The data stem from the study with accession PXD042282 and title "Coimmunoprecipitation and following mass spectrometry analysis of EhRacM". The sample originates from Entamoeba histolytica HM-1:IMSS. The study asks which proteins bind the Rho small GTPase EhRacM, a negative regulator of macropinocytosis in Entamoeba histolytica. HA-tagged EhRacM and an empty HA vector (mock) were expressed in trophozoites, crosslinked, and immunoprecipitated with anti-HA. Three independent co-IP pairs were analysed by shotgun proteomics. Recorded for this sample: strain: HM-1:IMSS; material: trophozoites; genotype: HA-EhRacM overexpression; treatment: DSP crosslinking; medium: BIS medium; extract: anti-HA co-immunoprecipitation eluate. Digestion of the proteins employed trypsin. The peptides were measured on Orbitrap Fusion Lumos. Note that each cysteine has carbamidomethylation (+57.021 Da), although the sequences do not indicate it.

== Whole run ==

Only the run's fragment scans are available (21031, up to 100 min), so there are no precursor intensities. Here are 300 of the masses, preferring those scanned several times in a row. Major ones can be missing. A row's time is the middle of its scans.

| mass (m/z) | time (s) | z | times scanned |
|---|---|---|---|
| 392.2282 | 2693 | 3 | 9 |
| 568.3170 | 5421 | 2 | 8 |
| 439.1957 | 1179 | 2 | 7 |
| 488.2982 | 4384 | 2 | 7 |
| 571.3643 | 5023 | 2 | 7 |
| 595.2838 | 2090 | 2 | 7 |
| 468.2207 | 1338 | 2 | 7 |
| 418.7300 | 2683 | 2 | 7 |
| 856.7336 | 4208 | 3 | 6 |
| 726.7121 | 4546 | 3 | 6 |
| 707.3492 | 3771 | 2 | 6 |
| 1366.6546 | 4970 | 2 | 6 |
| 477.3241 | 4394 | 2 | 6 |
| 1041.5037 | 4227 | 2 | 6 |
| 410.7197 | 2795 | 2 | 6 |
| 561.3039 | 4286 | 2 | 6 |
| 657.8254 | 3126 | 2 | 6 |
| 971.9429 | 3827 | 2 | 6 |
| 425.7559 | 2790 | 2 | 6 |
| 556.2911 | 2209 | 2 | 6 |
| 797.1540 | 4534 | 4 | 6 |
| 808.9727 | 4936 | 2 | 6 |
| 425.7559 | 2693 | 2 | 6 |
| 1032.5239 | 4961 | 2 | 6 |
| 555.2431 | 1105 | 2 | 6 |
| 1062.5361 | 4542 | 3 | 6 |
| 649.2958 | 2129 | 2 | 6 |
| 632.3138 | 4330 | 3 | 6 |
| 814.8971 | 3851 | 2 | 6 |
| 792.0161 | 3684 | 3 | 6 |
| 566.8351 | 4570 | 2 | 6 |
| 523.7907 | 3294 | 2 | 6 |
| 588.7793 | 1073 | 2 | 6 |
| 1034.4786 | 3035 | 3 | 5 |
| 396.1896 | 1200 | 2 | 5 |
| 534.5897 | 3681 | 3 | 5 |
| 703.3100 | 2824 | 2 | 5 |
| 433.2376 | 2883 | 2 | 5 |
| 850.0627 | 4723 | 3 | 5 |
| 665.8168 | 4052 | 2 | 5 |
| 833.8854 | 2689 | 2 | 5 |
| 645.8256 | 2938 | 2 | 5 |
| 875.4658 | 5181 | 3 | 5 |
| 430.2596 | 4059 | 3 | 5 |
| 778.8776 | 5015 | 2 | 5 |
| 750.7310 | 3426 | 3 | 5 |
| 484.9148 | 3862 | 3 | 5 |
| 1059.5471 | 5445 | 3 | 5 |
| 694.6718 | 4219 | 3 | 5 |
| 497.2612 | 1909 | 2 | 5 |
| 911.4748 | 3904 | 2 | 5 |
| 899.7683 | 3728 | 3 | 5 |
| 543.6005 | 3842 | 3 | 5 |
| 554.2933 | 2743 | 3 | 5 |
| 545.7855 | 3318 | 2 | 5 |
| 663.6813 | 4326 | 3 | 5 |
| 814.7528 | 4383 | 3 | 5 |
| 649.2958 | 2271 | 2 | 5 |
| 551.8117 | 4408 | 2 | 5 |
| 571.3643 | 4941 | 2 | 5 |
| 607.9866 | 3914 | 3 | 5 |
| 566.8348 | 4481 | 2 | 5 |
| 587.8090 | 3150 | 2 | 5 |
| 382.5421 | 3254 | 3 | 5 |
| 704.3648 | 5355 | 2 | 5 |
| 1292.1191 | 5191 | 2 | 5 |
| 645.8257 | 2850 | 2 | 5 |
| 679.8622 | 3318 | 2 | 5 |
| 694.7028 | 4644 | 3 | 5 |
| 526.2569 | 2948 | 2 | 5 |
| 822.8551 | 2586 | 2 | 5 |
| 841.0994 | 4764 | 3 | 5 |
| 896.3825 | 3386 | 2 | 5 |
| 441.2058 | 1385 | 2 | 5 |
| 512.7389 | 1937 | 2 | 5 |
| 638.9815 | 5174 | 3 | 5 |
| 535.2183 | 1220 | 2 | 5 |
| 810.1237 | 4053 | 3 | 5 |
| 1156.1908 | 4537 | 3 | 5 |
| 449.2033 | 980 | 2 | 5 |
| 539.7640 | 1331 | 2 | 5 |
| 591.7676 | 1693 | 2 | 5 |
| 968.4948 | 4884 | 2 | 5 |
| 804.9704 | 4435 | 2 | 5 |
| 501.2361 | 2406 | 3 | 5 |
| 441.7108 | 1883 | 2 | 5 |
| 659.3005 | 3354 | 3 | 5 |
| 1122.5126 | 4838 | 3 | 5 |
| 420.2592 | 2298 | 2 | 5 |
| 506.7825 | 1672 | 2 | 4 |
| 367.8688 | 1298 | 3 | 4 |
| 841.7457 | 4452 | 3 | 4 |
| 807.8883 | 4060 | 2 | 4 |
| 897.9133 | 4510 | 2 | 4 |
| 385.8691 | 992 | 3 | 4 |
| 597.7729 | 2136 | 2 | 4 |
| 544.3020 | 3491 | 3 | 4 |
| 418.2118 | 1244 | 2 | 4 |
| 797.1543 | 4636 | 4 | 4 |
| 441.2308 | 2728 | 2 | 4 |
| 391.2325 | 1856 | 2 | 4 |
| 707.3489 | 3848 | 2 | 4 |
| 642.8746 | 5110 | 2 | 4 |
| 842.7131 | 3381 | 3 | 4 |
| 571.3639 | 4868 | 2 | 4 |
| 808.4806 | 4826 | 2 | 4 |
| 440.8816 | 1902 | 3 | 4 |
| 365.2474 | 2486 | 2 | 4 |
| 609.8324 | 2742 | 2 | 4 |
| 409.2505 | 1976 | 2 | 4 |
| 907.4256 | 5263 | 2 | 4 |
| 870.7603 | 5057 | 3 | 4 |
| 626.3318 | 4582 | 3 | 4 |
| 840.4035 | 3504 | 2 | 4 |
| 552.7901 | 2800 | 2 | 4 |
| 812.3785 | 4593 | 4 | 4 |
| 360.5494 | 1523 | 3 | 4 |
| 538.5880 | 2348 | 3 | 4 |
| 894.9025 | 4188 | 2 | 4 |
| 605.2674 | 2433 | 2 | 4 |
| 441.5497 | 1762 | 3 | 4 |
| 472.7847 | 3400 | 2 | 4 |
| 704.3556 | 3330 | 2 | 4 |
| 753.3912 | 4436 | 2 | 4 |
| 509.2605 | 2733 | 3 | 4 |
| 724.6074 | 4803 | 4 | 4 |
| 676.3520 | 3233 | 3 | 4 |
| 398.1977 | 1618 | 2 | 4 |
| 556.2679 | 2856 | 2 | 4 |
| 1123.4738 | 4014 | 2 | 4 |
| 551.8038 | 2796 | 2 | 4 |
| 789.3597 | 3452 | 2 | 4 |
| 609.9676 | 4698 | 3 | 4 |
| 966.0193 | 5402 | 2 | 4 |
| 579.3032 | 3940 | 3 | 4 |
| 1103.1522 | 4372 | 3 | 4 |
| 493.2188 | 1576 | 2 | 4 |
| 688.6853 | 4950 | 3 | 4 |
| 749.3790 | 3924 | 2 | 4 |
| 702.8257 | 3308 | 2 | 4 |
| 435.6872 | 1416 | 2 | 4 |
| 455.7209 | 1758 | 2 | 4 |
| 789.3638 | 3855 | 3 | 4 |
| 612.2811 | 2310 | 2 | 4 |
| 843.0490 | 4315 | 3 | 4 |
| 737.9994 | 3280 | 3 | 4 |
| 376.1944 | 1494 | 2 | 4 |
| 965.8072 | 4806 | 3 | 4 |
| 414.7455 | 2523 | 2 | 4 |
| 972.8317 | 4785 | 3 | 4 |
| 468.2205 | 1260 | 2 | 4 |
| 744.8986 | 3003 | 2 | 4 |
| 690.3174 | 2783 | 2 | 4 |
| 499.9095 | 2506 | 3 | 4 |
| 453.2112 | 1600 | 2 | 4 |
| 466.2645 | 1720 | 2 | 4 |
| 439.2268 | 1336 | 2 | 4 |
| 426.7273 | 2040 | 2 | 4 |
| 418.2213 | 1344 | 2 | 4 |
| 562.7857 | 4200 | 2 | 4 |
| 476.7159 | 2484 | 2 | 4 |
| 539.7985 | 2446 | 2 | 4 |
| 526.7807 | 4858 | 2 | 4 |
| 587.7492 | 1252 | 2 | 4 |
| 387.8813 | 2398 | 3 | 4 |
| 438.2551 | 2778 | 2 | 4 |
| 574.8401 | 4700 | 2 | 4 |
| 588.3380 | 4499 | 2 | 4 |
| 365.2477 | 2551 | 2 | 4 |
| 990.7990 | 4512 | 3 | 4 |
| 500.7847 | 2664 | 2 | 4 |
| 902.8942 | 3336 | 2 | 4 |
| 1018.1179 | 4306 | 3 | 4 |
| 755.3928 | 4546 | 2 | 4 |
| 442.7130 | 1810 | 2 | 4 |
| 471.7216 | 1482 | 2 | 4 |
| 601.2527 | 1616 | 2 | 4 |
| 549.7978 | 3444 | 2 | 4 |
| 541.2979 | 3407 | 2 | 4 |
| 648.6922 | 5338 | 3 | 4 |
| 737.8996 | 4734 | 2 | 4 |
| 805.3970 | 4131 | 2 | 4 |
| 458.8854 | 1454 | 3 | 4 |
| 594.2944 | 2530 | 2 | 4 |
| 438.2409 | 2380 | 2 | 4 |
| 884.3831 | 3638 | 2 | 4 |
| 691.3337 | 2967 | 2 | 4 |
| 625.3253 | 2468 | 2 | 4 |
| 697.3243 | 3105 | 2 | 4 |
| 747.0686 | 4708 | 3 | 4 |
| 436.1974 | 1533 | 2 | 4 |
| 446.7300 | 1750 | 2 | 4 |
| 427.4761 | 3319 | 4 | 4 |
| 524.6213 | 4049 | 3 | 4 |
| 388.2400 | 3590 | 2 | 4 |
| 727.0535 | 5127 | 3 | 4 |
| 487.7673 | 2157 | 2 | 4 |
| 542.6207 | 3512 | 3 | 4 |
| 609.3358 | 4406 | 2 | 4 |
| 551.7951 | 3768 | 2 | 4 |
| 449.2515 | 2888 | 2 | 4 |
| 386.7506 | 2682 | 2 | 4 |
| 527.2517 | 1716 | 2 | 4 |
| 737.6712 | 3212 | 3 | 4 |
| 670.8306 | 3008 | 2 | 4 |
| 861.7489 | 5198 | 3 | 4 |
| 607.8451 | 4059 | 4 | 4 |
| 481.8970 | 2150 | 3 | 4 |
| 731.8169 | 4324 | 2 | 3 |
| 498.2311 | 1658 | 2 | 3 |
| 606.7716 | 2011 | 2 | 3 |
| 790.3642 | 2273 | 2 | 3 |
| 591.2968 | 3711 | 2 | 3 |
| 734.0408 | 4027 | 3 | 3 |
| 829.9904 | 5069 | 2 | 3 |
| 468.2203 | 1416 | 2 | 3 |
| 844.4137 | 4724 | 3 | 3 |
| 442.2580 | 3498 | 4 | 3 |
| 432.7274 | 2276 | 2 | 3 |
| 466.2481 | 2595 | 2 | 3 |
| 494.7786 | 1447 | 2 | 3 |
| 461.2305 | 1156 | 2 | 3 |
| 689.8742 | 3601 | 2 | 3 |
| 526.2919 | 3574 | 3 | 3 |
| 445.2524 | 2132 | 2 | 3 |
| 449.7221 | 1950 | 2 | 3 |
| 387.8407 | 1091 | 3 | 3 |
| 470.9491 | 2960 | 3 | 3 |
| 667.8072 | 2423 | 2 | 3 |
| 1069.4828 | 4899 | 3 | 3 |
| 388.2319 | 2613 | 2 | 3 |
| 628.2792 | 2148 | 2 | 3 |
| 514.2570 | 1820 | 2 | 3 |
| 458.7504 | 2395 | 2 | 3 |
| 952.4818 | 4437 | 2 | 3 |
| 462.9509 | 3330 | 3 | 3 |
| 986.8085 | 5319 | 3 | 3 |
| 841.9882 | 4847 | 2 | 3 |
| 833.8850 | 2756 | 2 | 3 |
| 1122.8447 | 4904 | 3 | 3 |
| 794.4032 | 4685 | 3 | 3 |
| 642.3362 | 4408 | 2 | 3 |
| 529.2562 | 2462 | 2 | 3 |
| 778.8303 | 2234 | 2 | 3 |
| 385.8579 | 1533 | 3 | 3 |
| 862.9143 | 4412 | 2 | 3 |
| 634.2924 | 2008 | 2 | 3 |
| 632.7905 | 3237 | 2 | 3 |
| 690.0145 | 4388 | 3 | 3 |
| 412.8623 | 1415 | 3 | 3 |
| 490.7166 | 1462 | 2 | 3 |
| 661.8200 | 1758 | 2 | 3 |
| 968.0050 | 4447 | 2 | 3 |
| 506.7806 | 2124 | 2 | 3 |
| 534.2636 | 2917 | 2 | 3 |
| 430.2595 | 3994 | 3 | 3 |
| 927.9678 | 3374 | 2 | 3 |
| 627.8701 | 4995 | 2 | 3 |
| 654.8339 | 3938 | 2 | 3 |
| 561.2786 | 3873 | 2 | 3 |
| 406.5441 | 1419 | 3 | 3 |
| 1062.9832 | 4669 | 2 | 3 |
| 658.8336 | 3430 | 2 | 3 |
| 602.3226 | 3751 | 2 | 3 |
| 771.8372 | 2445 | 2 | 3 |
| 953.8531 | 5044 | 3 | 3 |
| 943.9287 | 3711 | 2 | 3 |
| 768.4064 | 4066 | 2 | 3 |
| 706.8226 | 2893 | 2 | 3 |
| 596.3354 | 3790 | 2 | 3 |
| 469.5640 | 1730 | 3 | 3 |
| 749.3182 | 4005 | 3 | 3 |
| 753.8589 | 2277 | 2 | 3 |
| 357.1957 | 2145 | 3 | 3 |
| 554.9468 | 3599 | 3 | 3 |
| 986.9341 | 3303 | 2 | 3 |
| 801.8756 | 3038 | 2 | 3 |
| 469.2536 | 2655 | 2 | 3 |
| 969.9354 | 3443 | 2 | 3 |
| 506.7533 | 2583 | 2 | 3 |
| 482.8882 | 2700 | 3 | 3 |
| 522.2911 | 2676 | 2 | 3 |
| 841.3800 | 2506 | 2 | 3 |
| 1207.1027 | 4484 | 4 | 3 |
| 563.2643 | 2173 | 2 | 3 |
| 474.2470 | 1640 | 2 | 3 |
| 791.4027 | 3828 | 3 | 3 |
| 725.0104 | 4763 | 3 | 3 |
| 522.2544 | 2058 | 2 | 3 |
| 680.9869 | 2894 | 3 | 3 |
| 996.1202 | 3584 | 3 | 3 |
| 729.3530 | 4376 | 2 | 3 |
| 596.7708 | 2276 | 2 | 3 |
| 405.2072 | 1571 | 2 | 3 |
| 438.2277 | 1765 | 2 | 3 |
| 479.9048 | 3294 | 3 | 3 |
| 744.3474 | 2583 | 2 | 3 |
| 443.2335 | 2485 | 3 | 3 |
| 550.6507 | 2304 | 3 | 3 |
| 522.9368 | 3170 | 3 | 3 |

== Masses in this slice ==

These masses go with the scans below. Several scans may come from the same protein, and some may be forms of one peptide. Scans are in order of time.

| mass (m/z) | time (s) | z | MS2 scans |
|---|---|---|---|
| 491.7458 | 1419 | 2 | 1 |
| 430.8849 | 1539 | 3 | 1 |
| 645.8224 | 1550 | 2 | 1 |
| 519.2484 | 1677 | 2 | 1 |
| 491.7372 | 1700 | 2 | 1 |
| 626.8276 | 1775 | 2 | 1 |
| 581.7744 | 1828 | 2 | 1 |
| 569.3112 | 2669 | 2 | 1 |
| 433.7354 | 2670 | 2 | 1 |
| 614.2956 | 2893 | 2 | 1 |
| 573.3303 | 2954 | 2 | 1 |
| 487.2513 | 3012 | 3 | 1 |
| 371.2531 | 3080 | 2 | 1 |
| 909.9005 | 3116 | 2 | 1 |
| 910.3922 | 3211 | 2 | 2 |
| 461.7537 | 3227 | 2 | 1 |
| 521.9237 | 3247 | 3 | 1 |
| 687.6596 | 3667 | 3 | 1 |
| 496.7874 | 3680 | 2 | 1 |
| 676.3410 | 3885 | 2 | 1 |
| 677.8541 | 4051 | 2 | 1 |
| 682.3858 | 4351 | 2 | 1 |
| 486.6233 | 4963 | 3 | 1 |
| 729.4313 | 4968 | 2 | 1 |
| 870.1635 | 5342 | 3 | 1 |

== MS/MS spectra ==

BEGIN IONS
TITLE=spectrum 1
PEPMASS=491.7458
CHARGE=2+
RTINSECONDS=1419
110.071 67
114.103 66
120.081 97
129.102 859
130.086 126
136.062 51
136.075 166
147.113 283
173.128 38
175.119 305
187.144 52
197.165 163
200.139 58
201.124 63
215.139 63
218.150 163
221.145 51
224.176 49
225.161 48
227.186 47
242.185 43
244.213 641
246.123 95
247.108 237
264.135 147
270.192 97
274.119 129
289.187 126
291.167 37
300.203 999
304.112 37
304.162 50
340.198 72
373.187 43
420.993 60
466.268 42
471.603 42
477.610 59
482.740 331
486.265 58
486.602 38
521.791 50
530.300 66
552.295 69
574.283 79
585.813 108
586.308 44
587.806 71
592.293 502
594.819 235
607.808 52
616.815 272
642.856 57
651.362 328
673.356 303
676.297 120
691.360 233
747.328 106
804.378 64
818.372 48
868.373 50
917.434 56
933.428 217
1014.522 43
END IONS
Peak labels:
147.113: y1
218.150: y2
289.187: y3
246.123: y5²⁺
592.293: y6
691.360: y7
129.102: y1-H2O
130.086: y1-NH3
200.139: y2-H2O
201.124: y2-NH3
574.283: y6-H2O
673.356: y7-H2O
274.119: b2-H2O
373.187: b3-H2O
676.297: b6-H2O
747.328: b7-H2O
818.372: b8-H2O
264.135: a2
482.740: p-H2O²⁺
304.112: TSD internal
136.075: imm(Y)
Peptide: QYVTSDAAK
Confidence: 0.99
Not ruled out: n/a
From: CCT-theta (EHI_140600, C4M3N2)

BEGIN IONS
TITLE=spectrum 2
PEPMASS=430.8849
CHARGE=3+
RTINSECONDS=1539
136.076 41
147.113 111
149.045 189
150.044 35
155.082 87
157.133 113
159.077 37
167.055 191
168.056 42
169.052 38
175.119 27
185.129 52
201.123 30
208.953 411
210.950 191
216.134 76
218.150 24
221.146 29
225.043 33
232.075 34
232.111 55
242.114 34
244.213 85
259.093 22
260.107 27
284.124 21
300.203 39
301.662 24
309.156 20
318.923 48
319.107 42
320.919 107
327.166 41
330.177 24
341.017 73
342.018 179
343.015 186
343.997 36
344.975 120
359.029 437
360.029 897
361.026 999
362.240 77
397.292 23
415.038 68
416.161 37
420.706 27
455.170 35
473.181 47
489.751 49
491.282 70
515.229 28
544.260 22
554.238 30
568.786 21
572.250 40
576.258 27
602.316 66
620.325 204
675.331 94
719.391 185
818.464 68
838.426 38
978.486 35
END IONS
Peak labels:
147.113: y1
362.240: y3
491.282: y4
620.325: y5
719.391: y6
818.464: y7
978.486: y8
489.751: y8²⁺
568.786: y10²⁺
155.082: b2
242.114: b3
473.181: b5
572.250: b6
602.316: y5-H2O
301.662: y5-H2O²⁺
455.170: b5-H2O
554.238: b6-H2O
Peptide: GPSACVVEESKK
Confidence: 0.99
Not ruled out: n/a
From: Uncharacterized protein (EHI_069560, C4LWP4)

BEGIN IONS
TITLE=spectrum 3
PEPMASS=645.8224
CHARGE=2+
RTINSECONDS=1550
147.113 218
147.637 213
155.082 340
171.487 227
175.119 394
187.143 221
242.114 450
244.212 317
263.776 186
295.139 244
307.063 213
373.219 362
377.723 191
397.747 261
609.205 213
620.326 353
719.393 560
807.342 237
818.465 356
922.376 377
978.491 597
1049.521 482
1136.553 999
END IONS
The same neutral mass as scan 2, in a different charge state and at about the same time. Recurring here: scan 2's b2, b3, y1, y5, y6, y7 and y8.
Peak labels:
147.113: y1
620.326: y5
719.393: y6
818.465: y7
978.491: y8
1049.521: y9
1136.553: y10
155.082: b2
242.114: b3
295.139: b4-H2O
Peptide: GPSACVVEESKK
Confidence: 0.99
Not ruled out: n/a
From: Uncharacterized protein (EHI_069560, C4LWP4)

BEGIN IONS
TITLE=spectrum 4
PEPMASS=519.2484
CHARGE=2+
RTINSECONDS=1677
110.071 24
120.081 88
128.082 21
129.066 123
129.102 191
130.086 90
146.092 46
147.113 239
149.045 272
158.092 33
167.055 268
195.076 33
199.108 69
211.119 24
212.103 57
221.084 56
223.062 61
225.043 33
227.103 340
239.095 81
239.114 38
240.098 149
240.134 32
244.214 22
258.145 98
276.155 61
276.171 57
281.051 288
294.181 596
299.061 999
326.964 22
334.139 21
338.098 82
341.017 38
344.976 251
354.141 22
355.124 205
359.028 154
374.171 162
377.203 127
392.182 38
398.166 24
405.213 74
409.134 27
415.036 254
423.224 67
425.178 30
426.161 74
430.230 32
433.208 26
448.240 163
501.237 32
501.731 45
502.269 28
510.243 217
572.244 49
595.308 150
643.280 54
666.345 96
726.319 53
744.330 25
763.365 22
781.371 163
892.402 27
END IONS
Peak labels:
147.113: y1
276.155: y2
377.203: y3
448.240: y4
595.308: y5
666.345: y6
781.371: y7
129.102: y1-H2O
130.086: y1-NH3
258.145: y2-H2O
430.230: y4-H2O
763.365: y7-H2O
892.402: y8-NH3
239.114: b2-H2O
240.098: b2-NH3
354.141: b3-H2O
355.124: b3-NH3
425.178: b4-H2O
426.161: b4-NH3
572.244: b5-H2O
643.280: b6-H2O
744.330: b7-H2O
510.243: p-H2O²⁺
334.139: DAF internal
120.081: imm(F)
Peptide: QQDAFATEK
Confidence: 0.99
Not ruled out: n/a
From: Uncharacterized protein (EHI_069560, C4LWP4)

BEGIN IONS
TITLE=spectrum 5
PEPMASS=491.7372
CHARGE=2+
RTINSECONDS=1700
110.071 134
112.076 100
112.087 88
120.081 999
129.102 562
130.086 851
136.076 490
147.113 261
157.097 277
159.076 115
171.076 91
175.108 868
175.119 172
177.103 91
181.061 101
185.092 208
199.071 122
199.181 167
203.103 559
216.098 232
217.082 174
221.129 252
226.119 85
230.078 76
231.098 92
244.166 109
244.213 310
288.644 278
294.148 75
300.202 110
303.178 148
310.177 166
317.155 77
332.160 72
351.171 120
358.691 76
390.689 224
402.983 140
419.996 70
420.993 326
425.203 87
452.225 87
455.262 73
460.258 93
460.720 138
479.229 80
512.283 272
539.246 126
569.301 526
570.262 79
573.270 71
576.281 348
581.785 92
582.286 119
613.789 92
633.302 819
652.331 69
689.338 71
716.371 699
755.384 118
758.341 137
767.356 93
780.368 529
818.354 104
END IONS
Peak labels:
147.113: y1
294.148: y2
351.171: y3
479.229: y4
576.281: y5
288.644: y5²⁺
633.302: y6
317.155: y6²⁺
780.368: y7
390.689: y7²⁺
203.103: b2
129.102: y1-H2O
130.086: y1-NH3
512.283: y5-CH4SO
569.301: y6-CH4SO
716.371: y7-CH4SO
358.691: y7-CH4SO²⁺
185.092: b2-H2O
332.160: b3-H2O
818.354: b8-H2O
175.108: a2
226.119: PQ internal
120.081: imm(F)
Peptide: TTFGPQGM(+15.99)K
Confidence: 0.99
Not ruled out: n/a
From: CCT-theta (EHI_140600, C4M3N2)

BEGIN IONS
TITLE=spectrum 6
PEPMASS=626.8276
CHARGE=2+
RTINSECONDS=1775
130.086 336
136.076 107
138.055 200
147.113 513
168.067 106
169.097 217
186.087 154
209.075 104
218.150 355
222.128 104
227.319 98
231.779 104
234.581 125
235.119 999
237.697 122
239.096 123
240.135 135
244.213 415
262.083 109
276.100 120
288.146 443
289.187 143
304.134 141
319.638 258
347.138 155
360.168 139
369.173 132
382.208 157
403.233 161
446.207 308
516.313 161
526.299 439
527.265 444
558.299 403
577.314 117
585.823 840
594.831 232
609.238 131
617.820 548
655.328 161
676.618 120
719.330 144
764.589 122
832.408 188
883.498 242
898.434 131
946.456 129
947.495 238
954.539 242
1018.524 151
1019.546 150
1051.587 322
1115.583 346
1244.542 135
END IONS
Peak labels:
147.113: y1
218.150: y2
289.187: y3
403.233: y4
516.313: y5
947.495: y9
1018.524: y10
1115.583: y11
558.299: y11²⁺
235.119: b2
319.638: b6²⁺
369.173: b7²⁺
130.086: y1-NH3
883.498: y9-CH4SO
954.539: y10-CH4SO
1051.587: y11-CH4SO
526.299: y11-CH4SO²⁺
288.146: b3-H2O
719.330: b7-H2O
360.168: b7-H2O²⁺
832.408: b8-H2O
946.456: b9-H2O
594.831: p-CH4SO²⁺
617.820: p-H2O²⁺
169.097: PA internal
186.087: AN internal
240.135: PAA internal
Peptide: HPAANM(+15.99)VINAAK
Confidence: 0.99
Not ruled out: n/a
From: CCT-theta (EHI_140600, C4M3N2)

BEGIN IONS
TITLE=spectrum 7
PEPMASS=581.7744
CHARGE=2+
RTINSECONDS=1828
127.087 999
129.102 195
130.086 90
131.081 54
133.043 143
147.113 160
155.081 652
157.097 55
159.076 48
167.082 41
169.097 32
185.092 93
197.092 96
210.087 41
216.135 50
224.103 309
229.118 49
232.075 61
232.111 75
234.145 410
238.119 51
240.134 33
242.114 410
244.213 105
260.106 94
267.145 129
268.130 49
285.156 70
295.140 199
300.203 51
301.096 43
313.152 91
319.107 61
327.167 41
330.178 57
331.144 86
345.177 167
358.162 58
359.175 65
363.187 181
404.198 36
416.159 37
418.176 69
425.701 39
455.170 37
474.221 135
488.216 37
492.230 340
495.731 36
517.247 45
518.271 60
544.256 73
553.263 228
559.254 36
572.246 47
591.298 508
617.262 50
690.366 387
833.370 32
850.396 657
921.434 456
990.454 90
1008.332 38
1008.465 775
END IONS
Against scan 3, the neutral mass is about 128.10 Da lighter. Shared peaks include scan 3's b2, b3 and y1. Shifted by that mass: that scan's y5 to 492.230 (y4 here), y6 to 591.298 (y5 here), y7 to 690.366 (y6 here), y8 to 850.396 (y7 here), y9 to 921.434 (y8 here).
Peak labels:
147.113: y1
234.145: y2
363.187: y3
492.230: y4
591.298: y5
690.366: y6
850.396: y7
425.701: y7²⁺
921.434: y8
1008.465: y9
553.263: y10²⁺
155.081: b2
242.114: b3
313.152: b4
572.246: b6
129.102: y1-H2O
130.086: y1-NH3
216.135: y2-H2O
345.177: y3-H2O
474.221: y4-H2O
833.370: y7-NH3
990.454: y9-H2O
495.731: y9-H2O²⁺
544.256: y10-H2O²⁺
224.103: b3-H2O
295.140: b4-H2O
455.170: b5-H2O
127.087: a2
285.156: a4
131.081: SA-CO internal
157.097: PS-CO internal
159.076: SA internal
167.082: PS-H2O internal
185.092: PS internal
229.118: VE internal
232.075: AC internal
232.111: CV-CO internal
260.106: CV internal
301.096: SAC-H2O internal
319.107: SAC internal
331.144: ACV internal
358.162: VEE internal
359.175: CVV internal
416.159: PSAC internal
418.176: SACV internal
488.216: CVVE internal
133.043: imm(C(cam))
Peptide: GPSACVVEESK
Confidence: 0.99
Not ruled out: n/a
From: Uncharacterized protein (EHI_069560, C4LWP4)

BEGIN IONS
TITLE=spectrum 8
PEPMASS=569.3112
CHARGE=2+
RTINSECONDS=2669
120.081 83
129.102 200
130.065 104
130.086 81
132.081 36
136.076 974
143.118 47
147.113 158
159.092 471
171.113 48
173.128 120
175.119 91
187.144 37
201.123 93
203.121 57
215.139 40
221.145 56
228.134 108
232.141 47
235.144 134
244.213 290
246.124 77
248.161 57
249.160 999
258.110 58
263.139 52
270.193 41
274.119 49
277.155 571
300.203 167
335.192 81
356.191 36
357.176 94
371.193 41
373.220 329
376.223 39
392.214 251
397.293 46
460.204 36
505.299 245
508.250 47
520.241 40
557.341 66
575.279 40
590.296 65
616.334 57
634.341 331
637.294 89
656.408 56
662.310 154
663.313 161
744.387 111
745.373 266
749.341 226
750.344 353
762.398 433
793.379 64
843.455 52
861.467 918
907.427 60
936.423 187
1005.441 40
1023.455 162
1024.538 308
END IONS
Peak labels:
147.113: y1
248.161: y2
335.192: y3
392.214: y4
505.299: y5
634.341: y6
762.398: y7
861.467: y8
1024.538: y9
277.155: b2
376.223: b3
129.102: y1-H2O
130.086: y1-NH3
616.334: y6-H2O
744.387: y7-H2O
745.373: y7-NH3
843.455: y8-H2O
249.160: a2
143.118: IG-CO internal
171.113: IG internal
228.134: VQ internal
235.144: YV-CO internal
258.110: QE internal
263.139: YV internal
357.176: VQE internal
371.193: QEI internal
520.241: YVQE internal
136.076: imm(Y)
Peptide: IYVQEIGSTK
Confidence: 0.99
Not ruled out: n/a
From: CCT-theta (EHI_140600, C4M3N2)
Further peaks fit a co-eluting peptide: LSWSSSDPTR [z=2] - y1 175.119, b2 201.123, y3 373.220, y5 575.279, y6 662.310, y7 749.341

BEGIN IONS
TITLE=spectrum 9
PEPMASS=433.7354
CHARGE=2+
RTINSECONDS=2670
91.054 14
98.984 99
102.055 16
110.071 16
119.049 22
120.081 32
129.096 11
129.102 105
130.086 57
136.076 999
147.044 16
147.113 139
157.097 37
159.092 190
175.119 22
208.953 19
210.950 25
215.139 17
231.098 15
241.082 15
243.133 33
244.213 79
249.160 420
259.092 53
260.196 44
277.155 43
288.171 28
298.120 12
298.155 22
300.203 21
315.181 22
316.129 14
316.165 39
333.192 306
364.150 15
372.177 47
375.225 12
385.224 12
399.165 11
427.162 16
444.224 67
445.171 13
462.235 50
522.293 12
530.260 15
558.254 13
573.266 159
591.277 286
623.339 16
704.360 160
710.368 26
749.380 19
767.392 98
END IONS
Peak labels:
147.113: y1
260.196: y2
375.225: y3
522.293: y4
623.339: y5
710.368: y6
767.392: y7
157.097: b2
130.086: y1-NH3
749.380: y7-H2O
129.102: a2
120.081: imm(F)
Peptide: VGSTFDLK
Confidence: 0.90
Not ruled out: n/a
From: CCT-theta (EHI_140600, C4M3N2)

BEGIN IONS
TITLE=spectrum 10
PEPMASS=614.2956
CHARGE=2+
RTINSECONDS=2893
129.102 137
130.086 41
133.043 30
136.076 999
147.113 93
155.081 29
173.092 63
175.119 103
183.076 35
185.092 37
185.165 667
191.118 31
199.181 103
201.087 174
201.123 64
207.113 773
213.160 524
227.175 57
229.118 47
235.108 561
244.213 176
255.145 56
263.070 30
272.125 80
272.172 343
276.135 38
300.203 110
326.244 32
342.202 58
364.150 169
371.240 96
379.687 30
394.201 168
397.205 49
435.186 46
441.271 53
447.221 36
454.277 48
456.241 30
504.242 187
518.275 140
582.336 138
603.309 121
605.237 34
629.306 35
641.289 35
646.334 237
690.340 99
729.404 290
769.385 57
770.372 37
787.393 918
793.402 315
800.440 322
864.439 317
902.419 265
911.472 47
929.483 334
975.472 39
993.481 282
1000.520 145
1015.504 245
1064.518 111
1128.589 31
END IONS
Peak labels:
175.119: y1
272.172: y2
371.240: y3
518.275: y4
646.334: y5
793.402: y6
397.205: y6²⁺
864.439: y7
993.481: y8
1064.518: y9
235.108: b2
364.150: b3
435.186: b4
255.145: y2-NH3
454.277: y4-CH4SO
582.336: y5-CH4SO
629.306: y5-NH3
729.404: y6-CH4SO
800.440: y7-CH4SO
929.483: y8-CH4SO
975.472: y8-H2O
1000.520: y9-CH4SO
207.113: a2
173.092: AE-CO internal
183.076: AE-H2O internal
201.087: AE internal
272.125: AEA internal
276.135: FQ internal
136.076: imm(Y)
Peptide: YAEAFQM(+15.99)VPR
Confidence: 0.99
Not ruled out: n/a
From: CCT-theta (EHI_140600, C4M3N2)
Further peaks fit a co-eluting peptide: VLLDPSVGGNEK [z=2] - y1 147.113, b2 213.160, b3 326.244, b4 441.271, y4 447.221, y5 504.242, y6 603.309, y7 690.340, y8 787.393, y9 902.419, y10 1015.504, y11 1128.589

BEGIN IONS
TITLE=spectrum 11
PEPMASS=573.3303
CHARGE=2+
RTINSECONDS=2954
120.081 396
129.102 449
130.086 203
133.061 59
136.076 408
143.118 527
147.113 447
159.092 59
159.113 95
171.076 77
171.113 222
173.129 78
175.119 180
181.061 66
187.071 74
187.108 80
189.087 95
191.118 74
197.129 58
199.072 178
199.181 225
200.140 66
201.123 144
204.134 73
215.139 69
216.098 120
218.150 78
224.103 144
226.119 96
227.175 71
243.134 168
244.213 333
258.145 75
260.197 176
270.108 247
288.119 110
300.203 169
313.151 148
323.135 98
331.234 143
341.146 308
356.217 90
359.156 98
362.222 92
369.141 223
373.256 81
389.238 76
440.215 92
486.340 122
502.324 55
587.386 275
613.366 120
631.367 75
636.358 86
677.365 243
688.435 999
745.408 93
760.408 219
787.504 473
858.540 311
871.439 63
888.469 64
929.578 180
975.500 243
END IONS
Peak labels:
175.119: y1
373.256: y3
486.340: y4
587.386: y5
688.435: y6
787.504: y7
858.540: y8
929.578: y9
288.119: b3
359.156: b4
199.072: b2-H2O
270.108: b3-H2O
341.146: b4-H2O
440.215: b5-H2O
189.087: a2
Peptide: ESAAVTTIVVR
Confidence: 0.99
Not ruled out: n/a
From: CCT-theta (EHI_140600, C4M3N2)

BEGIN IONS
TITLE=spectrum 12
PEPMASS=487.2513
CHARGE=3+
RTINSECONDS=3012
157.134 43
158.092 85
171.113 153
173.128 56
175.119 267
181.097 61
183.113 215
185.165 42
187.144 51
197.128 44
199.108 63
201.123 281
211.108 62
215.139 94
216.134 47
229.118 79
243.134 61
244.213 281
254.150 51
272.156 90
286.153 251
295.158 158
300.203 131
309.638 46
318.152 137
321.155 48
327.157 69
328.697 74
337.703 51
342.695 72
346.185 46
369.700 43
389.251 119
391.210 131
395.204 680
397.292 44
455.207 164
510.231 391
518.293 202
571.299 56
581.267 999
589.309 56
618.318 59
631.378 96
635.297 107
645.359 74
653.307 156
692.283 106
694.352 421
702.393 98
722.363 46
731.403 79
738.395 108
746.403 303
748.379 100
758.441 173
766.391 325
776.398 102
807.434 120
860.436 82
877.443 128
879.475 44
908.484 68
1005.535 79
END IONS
Peak labels:
175.119: y1
395.204: y3
510.231: y4
581.267: y5
694.352: y6
807.434: y7
908.484: y8
1005.535: y9
318.152: b3
455.207: b4
653.307: b6
327.157: b6²⁺
766.391: b7
879.475: b8
158.092: y1-NH3
321.155: y2-NH3
254.150: b3-CH4SO
391.210: b4-CH4SO
589.309: b6-CH4SO
635.297: b6-H2O
702.393: b7-CH4SO
748.379: b7-H2O
738.395: a7
171.113: GL internal
181.097: PT-H2O internal
187.144: TI-CO internal
197.128: TI-H2O internal
199.108: PT internal
215.139: TI internal
Peptide: M(+15.99)GLHPTIIADGYR
Confidence: 0.99
Not ruled out: n/a
From: CCT-theta (EHI_140600, C4M3N2)

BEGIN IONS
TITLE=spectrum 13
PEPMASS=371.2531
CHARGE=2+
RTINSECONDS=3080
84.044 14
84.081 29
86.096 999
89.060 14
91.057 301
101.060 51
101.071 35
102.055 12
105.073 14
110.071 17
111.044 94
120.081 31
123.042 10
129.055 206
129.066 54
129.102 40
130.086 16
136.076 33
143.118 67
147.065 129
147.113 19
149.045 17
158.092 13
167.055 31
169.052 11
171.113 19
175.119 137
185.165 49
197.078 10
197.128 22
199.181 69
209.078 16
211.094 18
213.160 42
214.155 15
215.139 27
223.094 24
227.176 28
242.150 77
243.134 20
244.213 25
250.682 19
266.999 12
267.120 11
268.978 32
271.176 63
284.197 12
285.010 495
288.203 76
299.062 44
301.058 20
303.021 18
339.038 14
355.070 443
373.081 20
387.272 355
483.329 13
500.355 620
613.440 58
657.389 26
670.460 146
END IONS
Peak labels:
175.119: y1
288.203: y2
387.272: y3
500.355: y4
250.682: y4²⁺
613.440: y5
670.460: y6
129.066: b2
242.150: b3
158.092: y1-NH3
271.176: y2-NH3
483.329: y4-NH3
101.071: a2
214.155: a3
143.118: GI-CO internal
171.113: GI internal
185.165: IV-CO internal
199.181: II-CO internal
213.160: IV internal
227.176: II internal
284.197: GII internal
86.096: imm(L/I)
Peptide: AGIIVIR
Confidence: 0.99
Not ruled out: n/a
From: CCT-theta (EHI_140600, C4M3N2)

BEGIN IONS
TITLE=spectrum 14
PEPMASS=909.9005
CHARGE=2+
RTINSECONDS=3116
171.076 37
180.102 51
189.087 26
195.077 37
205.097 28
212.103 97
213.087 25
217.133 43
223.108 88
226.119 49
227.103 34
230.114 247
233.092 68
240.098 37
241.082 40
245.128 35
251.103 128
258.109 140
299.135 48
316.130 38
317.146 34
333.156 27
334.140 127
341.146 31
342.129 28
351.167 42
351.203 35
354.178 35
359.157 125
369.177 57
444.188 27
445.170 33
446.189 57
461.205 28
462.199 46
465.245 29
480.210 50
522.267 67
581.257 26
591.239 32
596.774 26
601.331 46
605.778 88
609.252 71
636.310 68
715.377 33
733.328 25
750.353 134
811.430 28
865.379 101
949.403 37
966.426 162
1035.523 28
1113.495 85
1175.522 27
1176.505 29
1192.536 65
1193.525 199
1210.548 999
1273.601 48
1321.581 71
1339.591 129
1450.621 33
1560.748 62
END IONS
Peak labels:
351.203: y3
465.245: y4
522.267: y5
636.310: y6
750.353: y7
865.379: y8
966.426: y9
1113.495: y10
1210.548: y11
605.778: y11²⁺
1339.591: y12
251.103: b2
480.210: b4
609.252: b5
733.328: y7-NH3
949.403: y9-NH3
1192.536: y11-H2O
1193.525: y11-NH3
596.774: y11-H2O²⁺
1321.581: y12-H2O
1450.621: y13-NH3
233.092: b2-H2O
334.140: b3-H2O
462.199: b4-H2O
591.239: b5-H2O
223.108: a2
581.257: a5
171.076: ST-H2O internal
189.087: ST internal
205.097: GF internal
212.103: TQ-H2O internal
217.133: PF-CO internal
227.103: EP internal
230.114: TQ internal
240.098: QE-H2O internal
245.128: PF internal
258.109: QE internal
299.135: STQ-H2O internal
317.146: STQ internal
341.146: TQE-H2O internal
359.157: TQE internal
445.170: TDNN internal
446.189: STQE internal
461.205: PFTD internal
Peptide: YSTQEPFTDNNGNGFK
Confidence: 0.99
Not ruled out: n/a
From: Uncharacterized protein (EHI_069560, C4LWP4)

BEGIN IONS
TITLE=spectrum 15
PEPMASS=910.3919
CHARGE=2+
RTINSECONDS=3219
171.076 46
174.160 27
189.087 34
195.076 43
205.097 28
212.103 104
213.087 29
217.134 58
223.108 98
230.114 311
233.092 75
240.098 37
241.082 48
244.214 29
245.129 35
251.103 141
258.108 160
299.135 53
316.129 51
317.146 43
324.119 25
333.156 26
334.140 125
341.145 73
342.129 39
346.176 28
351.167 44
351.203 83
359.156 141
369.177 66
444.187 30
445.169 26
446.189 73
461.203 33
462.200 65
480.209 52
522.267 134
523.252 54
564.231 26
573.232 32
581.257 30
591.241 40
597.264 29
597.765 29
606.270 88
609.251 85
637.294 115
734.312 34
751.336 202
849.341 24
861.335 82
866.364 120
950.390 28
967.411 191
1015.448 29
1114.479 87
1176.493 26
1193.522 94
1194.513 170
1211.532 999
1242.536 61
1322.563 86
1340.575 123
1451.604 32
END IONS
Relative to scan 14, the neutral mass is about 0.98 Da heavier. Shared peaks include scan 14's b2, b4, b5 and y3. Shifted by that mass: scan 14's y5 to 523.252, y6 to 637.294, y7 to 751.336, y8 to 866.364, y9 to 967.411.
Peak labels:
351.203: y3
523.252: y5
637.294: y6
751.336: y7
866.364: y8
967.411: y9
1114.479: y10
1211.532: y11
606.270: y11²⁺
1340.575: y12
251.103: b2
480.209: b4
609.251: b5
734.312: y7-NH3
849.341: y8-NH3
950.390: y9-NH3
1193.522: y11-H2O
1194.513: y11-NH3
597.264: y11-H2O²⁺
1322.563: y12-H2O
1451.604: y13-NH3
233.092: b2-H2O
334.140: b3-H2O
462.200: b4-H2O
591.241: b5-H2O
223.108: a2
581.257: a5
171.076: ST-H2O internal
189.087: ST internal
205.097: GF internal
212.103: TQ-H2O internal
217.134: PF-CO internal
230.114: TQ internal
240.098: QE-H2O internal
245.129: PF internal
258.108: QE internal
299.135: STQ-H2O internal
317.146: STQ internal
341.145: TQE-H2O internal
346.176: PFT internal
359.156: TQE internal
445.169: TDNN internal
446.189: STQE internal
461.203: PFTD internal
597.765: y11-H2O²⁺ iso1
Peptide: YSTQEPFTDNNGN(+0.98)GFK
Confidence: 0.50
Not ruled out: YSTQEPFTDNN(+0.98)GNGFK (0.45)
From: Uncharacterized protein (EHI_069560, C4LWP4)

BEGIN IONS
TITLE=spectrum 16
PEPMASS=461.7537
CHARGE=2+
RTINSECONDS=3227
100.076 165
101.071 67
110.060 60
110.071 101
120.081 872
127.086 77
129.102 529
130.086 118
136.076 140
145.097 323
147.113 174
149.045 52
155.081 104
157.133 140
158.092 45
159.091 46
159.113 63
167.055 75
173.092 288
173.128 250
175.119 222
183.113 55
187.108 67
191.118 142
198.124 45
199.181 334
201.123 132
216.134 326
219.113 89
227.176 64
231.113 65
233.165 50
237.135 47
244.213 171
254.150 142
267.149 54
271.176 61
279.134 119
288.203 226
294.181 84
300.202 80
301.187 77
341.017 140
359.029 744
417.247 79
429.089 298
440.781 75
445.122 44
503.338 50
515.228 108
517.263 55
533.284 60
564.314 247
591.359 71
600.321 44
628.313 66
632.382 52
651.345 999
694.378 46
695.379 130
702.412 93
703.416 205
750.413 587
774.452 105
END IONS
Peak labels:
175.119: y1
288.203: y2
417.247: y3
564.314: y4
651.345: y5
750.413: y6
173.092: b2
158.092: y1-NH3
271.176: y2-NH3
155.081: b2-H2O
254.150: b3-H2O
145.097: a2
120.081: imm(F)
Peptide: ATVSFEIR
Confidence: 0.99
Not ruled out: n/a
From: Uncharacterized protein (EHI_069560, C4LWP4)

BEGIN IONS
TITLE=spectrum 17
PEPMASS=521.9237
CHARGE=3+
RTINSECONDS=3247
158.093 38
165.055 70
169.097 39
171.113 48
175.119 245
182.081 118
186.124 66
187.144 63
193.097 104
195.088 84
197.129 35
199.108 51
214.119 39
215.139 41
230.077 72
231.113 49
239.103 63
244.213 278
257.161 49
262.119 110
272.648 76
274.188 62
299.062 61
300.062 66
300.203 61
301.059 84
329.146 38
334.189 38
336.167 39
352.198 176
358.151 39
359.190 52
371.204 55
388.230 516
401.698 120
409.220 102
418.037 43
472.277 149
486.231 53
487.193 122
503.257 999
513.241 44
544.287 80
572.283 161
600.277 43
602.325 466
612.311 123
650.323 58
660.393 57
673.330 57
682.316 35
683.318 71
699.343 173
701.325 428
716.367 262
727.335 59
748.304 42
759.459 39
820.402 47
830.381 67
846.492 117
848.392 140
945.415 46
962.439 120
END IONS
Peak labels:
175.119: y1
274.188: y2
388.230: y3
503.257: y4
602.325: y5
716.367: y6
215.139: b2
352.198: b3
409.220: b4
572.283: b5
701.325: b6
848.392: b7
962.439: b8
158.093: y1-NH3
257.161: y2-NH3
371.204: y3-NH3
486.231: y4-NH3
699.343: y6-NH3
197.129: b2-H2O
334.189: b3-H2O
683.318: b6-H2O
830.381: b7-H2O
945.415: b8-NH3
187.144: a2
544.287: a5
673.330: a6
820.402: a7
186.124: NV-CO internal
195.088: HG internal
214.119: NV internal
230.077: DN internal
262.119: FN internal
329.146: NVD internal
358.151: HGY internal
487.193: HGYE internal
Peptide: TLHGYEFNVDNVR
Confidence: 0.99
Not ruled out: n/a
From: CCT-theta (EHI_140600, C4M3N2)

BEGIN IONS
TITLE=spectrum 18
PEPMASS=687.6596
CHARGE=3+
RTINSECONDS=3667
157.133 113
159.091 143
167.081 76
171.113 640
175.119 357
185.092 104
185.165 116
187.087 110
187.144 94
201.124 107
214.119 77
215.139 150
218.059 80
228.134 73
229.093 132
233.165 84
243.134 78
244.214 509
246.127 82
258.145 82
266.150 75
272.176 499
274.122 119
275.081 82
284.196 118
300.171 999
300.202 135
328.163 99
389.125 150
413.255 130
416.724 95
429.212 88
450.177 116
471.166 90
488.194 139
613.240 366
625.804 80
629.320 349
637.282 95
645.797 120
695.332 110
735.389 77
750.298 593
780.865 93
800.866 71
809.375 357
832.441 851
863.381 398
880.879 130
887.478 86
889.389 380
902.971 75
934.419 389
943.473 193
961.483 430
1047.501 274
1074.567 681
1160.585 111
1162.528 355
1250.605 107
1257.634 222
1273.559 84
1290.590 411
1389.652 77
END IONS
Peak labels:
175.119: y1
450.177: y3
613.240: y4
750.298: y5
863.381: y6
934.419: y7
1047.501: y8
1162.528: y9
1290.590: y10
645.797: y10²⁺
1389.652: y11
695.332: y11²⁺
780.865: y13²⁺
809.375: y14²⁺
889.389: y15²⁺
171.113: b2
284.196: b3
1273.559: y10-NH3
637.282: y10-NH3²⁺
800.866: y14-NH3²⁺
880.879: y15-NH3²⁺
214.119: NV internal
218.059: CG internal
228.134: VQ internal
229.093: GGN internal
246.127: IC-CO internal
274.122: IC internal
275.081: CGG internal
328.163: GGNV internal
389.125: CGGN internal
Peptide: AVICGGNVQDLALHYCDR
Confidence: 0.99
Not ruled out: n/a
From: CCT-theta (EHI_140600, C4M3N2)

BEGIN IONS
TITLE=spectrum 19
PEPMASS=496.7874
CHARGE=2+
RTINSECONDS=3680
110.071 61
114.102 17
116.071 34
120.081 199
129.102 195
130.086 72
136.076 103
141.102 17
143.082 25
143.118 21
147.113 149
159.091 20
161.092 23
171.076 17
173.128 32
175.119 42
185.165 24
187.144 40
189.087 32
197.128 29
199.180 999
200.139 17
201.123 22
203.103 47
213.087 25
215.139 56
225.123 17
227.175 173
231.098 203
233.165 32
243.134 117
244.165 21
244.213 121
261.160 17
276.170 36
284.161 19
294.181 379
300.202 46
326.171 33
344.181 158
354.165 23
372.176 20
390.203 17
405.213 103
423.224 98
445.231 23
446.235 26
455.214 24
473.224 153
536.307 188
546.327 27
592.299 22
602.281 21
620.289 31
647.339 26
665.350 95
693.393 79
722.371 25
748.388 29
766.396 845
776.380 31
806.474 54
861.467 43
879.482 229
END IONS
Peak labels:
147.113: y1
294.181: y2
423.224: y3
536.307: y4
665.350: y5
766.396: y6
879.482: y7
227.175: b2
129.102: y1-H2O
130.086: y1-NH3
276.170: y2-H2O
405.213: y3-H2O
647.339: y5-H2O
748.388: y6-H2O
861.467: y7-H2O
199.180: a2
187.144: IT-CO internal
197.128: IT-H2O internal
203.103: TE-CO internal
213.087: TE-H2O internal
215.139: IT internal
225.123: EL-H2O internal
231.098: TE internal
243.134: EL internal
326.171: ITE-H2O internal
344.181: ITE internal
354.165: ELE-H2O internal
372.176: ELE internal
390.203: LEF internal
473.224: TELE internal
120.081: imm(F)
Peptide: IITELEFK
Confidence: 0.99
Not ruled out: n/a
From: CCT-theta (EHI_140600, C4M3N2)

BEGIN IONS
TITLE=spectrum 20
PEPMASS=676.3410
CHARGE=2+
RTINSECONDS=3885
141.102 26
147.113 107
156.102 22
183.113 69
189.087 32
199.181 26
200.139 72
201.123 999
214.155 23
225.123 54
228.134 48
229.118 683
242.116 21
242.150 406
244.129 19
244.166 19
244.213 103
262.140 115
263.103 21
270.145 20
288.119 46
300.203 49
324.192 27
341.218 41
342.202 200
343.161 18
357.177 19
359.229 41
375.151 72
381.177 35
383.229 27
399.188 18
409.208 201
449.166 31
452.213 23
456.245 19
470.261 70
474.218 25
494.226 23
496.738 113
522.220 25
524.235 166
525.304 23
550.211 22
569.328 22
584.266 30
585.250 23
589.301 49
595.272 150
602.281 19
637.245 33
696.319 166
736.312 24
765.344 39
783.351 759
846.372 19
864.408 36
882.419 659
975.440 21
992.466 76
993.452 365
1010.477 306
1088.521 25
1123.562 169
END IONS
Peak labels:
147.113: y1
262.140: y2
409.208: y3
524.235: y4
595.272: y5
696.319: y6
783.351: y7
882.419: y8
1010.477: y9
1123.562: y10
229.118: b2
342.202: b3
470.261: b4
569.328: b5
244.129: y2-H2O
765.344: y7-H2O
864.408: y8-H2O
992.466: y9-H2O
993.452: y9-NH3
496.738: y9-H2O²⁺
324.192: b3-H2O
201.123: a2
189.087: ST internal
200.139: QV-CO internal
214.155: IQ-CO internal
228.134: QV internal
242.150: IQ internal
263.103: DF internal
288.119: TAD internal
341.218: IQV internal
375.151: STAD internal
449.166: ADFD internal
Peptide: DIIQVSTADFDK
Confidence: 0.99
Not ruled out: n/a
From: Uncharacterized protein (EHI_069560, C4LWP4)

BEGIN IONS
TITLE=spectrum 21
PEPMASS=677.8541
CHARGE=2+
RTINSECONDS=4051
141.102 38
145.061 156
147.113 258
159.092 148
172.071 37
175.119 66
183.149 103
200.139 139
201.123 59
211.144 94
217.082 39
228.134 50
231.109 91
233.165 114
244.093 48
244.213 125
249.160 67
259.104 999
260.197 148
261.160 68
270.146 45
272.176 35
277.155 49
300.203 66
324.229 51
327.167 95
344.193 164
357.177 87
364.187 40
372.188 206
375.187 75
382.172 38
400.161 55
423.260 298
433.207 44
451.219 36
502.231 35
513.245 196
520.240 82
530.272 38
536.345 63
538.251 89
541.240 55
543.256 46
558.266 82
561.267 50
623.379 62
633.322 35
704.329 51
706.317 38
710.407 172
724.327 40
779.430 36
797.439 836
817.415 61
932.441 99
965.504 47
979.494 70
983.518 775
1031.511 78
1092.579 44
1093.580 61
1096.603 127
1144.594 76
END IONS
Peak labels:
147.113: y1
260.197: y2
423.260: y3
536.345: y4
623.379: y5
710.407: y6
797.439: y7
983.518: y8
1096.603: y9
145.061: b2
259.104: b3
372.188: b4
558.266: b5
932.441: b9
779.430: y7-H2O
965.504: y8-H2O
541.240: b5-NH3
231.109: a3
344.193: a4
530.272: a5
172.071: GN internal
200.139: NL-CO internal
201.123: SI internal
228.134: NL internal
249.160: IY-CO internal
277.155: IY internal
364.187: SIY internal
375.187: SSSI internal
451.219: SSIY internal
159.092: imm(W)
Peptide: SGNLWSSSIYIK
Confidence: 0.99
Not ruled out: n/a
From: Uncharacterized protein (EHI_069560, C4LWP4)

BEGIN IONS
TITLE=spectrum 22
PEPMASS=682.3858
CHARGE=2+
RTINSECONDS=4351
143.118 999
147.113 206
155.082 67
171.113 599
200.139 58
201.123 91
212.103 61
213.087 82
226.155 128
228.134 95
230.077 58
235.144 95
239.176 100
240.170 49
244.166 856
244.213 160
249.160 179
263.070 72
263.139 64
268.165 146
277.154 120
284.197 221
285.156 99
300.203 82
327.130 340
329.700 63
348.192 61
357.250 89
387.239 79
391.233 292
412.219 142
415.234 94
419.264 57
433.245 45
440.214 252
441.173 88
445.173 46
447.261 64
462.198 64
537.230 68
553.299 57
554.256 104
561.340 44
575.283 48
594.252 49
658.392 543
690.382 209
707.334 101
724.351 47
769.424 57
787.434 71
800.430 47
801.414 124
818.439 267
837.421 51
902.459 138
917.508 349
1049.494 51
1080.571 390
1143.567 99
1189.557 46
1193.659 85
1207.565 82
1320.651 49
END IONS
Peak labels:
147.113: y1
244.166: y2
357.250: y3
690.382: y6
818.439: y7
917.508: y8
1080.571: y9
1193.659: y10
171.113: b2
284.197: b3
447.261: b4
226.155: y2-H2O
800.430: y7-H2O
801.414: y7-NH3
143.118: a2
419.264: a4
200.139: VQ-CO internal
228.134: VQ internal
235.144: YV-CO internal
249.160: IY-CO internal
263.139: YV internal
277.154: IY internal
348.192: AIY internal
462.198: QGFE internal
Peptide: VAIYVQGFELPK
Confidence: 0.99
Not ruled out: n/a
From: CCT-theta (EHI_140600, C4M3N2)
Further peaks fit a co-eluting peptide: GINPDNIIGTM(+15.99)DEPGIFPK [z=3] - b3 285.156, y3 391.233, y5 561.340, y6 658.392, y7 787.434, y8 902.459, y9 1049.494, y11 1207.565, y12 1320.651

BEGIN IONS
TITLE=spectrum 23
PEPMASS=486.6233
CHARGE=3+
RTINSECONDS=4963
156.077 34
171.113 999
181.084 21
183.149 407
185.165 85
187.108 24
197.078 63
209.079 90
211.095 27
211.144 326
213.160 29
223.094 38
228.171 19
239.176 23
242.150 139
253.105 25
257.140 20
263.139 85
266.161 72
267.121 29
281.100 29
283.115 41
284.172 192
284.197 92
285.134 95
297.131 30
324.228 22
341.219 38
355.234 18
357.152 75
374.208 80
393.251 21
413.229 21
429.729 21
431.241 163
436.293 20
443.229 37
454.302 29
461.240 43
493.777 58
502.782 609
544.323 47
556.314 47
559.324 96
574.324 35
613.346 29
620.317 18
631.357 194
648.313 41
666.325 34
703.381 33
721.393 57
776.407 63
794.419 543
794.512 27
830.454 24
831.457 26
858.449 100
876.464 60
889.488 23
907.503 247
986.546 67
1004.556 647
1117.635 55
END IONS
Peak labels:
284.172: y2
431.241: y3
544.323: y4
631.357: y5
794.419: y6
907.503: y7
1004.556: y8
502.782: y8²⁺
1117.635: y9
559.324: y9²⁺
171.113: b2
242.150: b3
341.219: b4
454.302: b5
266.161: y2-H2O
413.229: y3-H2O
613.346: y5-H2O
776.407: y6-H2O
889.488: y7-H2O
986.546: y8-H2O
493.777: y8-H2O²⁺
436.293: b5-H2O
183.149: LP-CO internal
185.165: VL-CO internal
211.144: LP internal
213.160: VL internal
257.140: FH-CO internal
284.197: IAV internal
285.134: FH internal
324.228: LPL internal
374.208: PLY internal
461.240: PLYS internal
574.324: PLYSI internal
721.393: PLYSIF internal
Peptide: GIAVLPLYSIFHK
Confidence: 0.99
Not ruled out: n/a
From: Uncharacterized protein (EHI_069560, C4LWP4)

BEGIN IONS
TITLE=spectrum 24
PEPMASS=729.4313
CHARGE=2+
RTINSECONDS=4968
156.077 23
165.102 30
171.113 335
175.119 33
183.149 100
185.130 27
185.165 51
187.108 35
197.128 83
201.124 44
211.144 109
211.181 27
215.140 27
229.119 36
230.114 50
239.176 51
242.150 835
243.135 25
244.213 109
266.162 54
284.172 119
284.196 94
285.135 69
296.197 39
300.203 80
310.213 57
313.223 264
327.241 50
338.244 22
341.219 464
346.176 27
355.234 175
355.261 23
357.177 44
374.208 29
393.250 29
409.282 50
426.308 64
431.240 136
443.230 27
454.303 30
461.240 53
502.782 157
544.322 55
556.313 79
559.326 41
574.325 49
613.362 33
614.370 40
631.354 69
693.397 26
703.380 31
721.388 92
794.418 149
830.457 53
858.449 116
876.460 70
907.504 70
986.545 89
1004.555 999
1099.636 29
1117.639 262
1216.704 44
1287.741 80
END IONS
Same neutral mass as scan 23, at another charge and at about the same time. The peaks in common include scan 23's y4, y5, y6, y7, y8, y8²⁺, y9 and y9²⁺.
Peak labels:
284.172: y2
431.240: y3
544.322: y4
631.354: y5
794.418: y6
907.504: y7
1004.555: y8
502.782: y8²⁺
1117.639: y9
559.326: y9²⁺
1216.704: y10
1287.741: y11
171.113: b2
242.150: b3
341.219: b4
454.303: b5
266.162: y2-H2O
986.545: y8-H2O
1099.636: y9-H2O
313.223: a4
426.308: a5
183.149: LP-CO internal
185.130: IA internal
201.124: SI internal
211.144: LP internal
284.196: IAV internal
285.135: FH internal
310.213: VLP internal
374.208: PLY internal
461.240: PLYS internal
574.325: PLYSI internal
721.388: PLYSIF internal
Peptide: GIAVLPLYSIFHK
Confidence: 0.99
Not ruled out: n/a
From: Uncharacterized protein (EHI_069560, C4LWP4)

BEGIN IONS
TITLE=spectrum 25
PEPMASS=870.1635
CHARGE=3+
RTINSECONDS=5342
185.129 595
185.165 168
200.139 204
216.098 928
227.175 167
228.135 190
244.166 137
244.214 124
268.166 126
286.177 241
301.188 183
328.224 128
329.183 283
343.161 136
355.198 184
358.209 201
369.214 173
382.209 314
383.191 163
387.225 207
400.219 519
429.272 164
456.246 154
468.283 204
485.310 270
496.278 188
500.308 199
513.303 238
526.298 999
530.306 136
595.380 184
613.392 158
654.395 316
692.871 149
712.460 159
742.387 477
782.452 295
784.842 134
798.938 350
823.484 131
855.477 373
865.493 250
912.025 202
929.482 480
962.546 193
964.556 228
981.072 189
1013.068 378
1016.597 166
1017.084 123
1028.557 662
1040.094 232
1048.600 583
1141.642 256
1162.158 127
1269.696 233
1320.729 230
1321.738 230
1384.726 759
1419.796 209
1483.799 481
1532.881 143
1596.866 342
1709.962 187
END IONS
Peak labels:
244.166: y2
301.188: y3
358.209: y4
526.298: y6
654.395: y7
782.452: y8
929.482: y9
1028.557: y10
1141.642: y11
1269.696: y12
1384.726: y13
692.871: y13²⁺
1483.799: y14
1596.866: y15
798.938: y15²⁺
1709.962: y16
855.477: y16²⁺
912.025: y17²⁺
962.546: y18²⁺
1013.068: y19²⁺
1048.600: y20²⁺
1162.158: y22²⁺
185.129: b2
286.177: b3
400.219: b4
513.303: b5
865.493: y9-CH4SO
964.556: y10-CH4SO
1320.729: y13-CH4SO
1419.796: y14-CH4SO
1532.881: y15-CH4SO
823.484: y16-CH4SO²⁺
981.072: y19-CH4SO²⁺
1016.597: y20-CH4SO²⁺
1040.094: y20-NH3²⁺
268.166: b3-H2O
382.209: b4-H2O
383.191: b4-NH3
496.278: b5-NH3
485.310: a5
200.139: NI-CO internal
216.098: TN internal
227.175: IL internal
228.135: NI internal
328.224: TIL internal
329.183: TNI internal
343.161: VDQ internal
387.225: IATT internal
429.272: TTIL internal
456.246: LVDQ internal
1321.738: y13-CH4SO iso1
Peptide: LATNIATTILLVDQIVM(+15.99)QKPAGGPK
Confidence: 0.99
Not ruled out: n/a
From: CCT-theta (EHI_140600, C4M3N2)

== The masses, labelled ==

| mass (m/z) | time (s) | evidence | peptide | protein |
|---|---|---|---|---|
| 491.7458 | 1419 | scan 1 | QYVTSDAAK | CCT-theta (C4M3N2) |
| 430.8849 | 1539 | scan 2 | GPSACVVEESKK | Uncharacterized protein (C4LWP4) |
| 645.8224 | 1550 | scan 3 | GPSACVVEESKK | Uncharacterized protein (C4LWP4) |
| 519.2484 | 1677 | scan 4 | QQDAFATEK | Uncharacterized protein (C4LWP4) |
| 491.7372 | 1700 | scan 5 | TTFGPQGM(+15.99)K | CCT-theta (C4M3N2) |
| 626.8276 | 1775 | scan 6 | HPAANM(+15.99)VINAAK | CCT-theta (C4M3N2) |
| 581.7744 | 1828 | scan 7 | GPSACVVEESK | Uncharacterized protein (C4LWP4) |
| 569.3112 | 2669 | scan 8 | IYVQEIGSTK | CCT-theta (C4M3N2) |
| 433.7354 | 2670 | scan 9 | VGSTFDLK | CCT-theta (C4M3N2) |
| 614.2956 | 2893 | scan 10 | YAEAFQM(+15.99)VPR | CCT-theta (C4M3N2) |
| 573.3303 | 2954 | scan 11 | ESAAVTTIVVR | CCT-theta (C4M3N2) |
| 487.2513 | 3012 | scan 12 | M(+15.99)GLHPTIIADGYR | CCT-theta (C4M3N2) |
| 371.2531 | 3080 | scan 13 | AGIIVIR | CCT-theta (C4M3N2) |
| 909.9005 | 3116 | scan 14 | YSTQEPFTDNNGNGFK | Uncharacterized protein (C4LWP4) |
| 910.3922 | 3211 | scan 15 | YSTQEPFTDNNGN(+0.98)GFK (site uncertain) | Uncharacterized protein (C4LWP4) |
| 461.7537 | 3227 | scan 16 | ATVSFEIR | Uncharacterized protein (C4LWP4) |
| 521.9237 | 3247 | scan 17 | TLHGYEFNVDNVR | CCT-theta (C4M3N2) |
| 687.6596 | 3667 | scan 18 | AVICGGNVQDLALHYCDR | CCT-theta (C4M3N2) |
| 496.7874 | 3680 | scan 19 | IITELEFK | CCT-theta (C4M3N2) |
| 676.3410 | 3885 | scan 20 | DIIQVSTADFDK | Uncharacterized protein (C4LWP4) |
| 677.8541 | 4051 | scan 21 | SGNLWSSSIYIK | Uncharacterized protein (C4LWP4) |
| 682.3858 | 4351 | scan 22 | VAIYVQGFELPK | CCT-theta (C4M3N2) |
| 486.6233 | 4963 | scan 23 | GIAVLPLYSIFHK | Uncharacterized protein (C4LWP4) |
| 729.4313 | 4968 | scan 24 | GIAVLPLYSIFHK | Uncharacterized protein (C4LWP4) |
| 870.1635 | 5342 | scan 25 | LATNIATTILLVDQIVM(+15.99)QKPAGGPK | CCT-theta (C4M3N2) |

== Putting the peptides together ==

- Scans 1, 5, 6, 8, 9, 10, 11, 12, 13, 17, 18, 19, 22 and 25: 14 peptides of CCT-theta (EHI_140600, C4M3N2). These scans cover residues 35-43, 53-81, 111-123, 180-192, 228-239, 279-311, 340-349, 357-367, 430-439 and 497-521 of its 538 residues.
- Scans 2, 3, 4, 7, 14, 15, 16, 20, 21, 23 and 24: 8 peptides of Uncharacterized protein (EHI_069560, C4LWP4). These scans cover residues 71-86, 95-106, 114-145 and 182-203 of its 207 residues.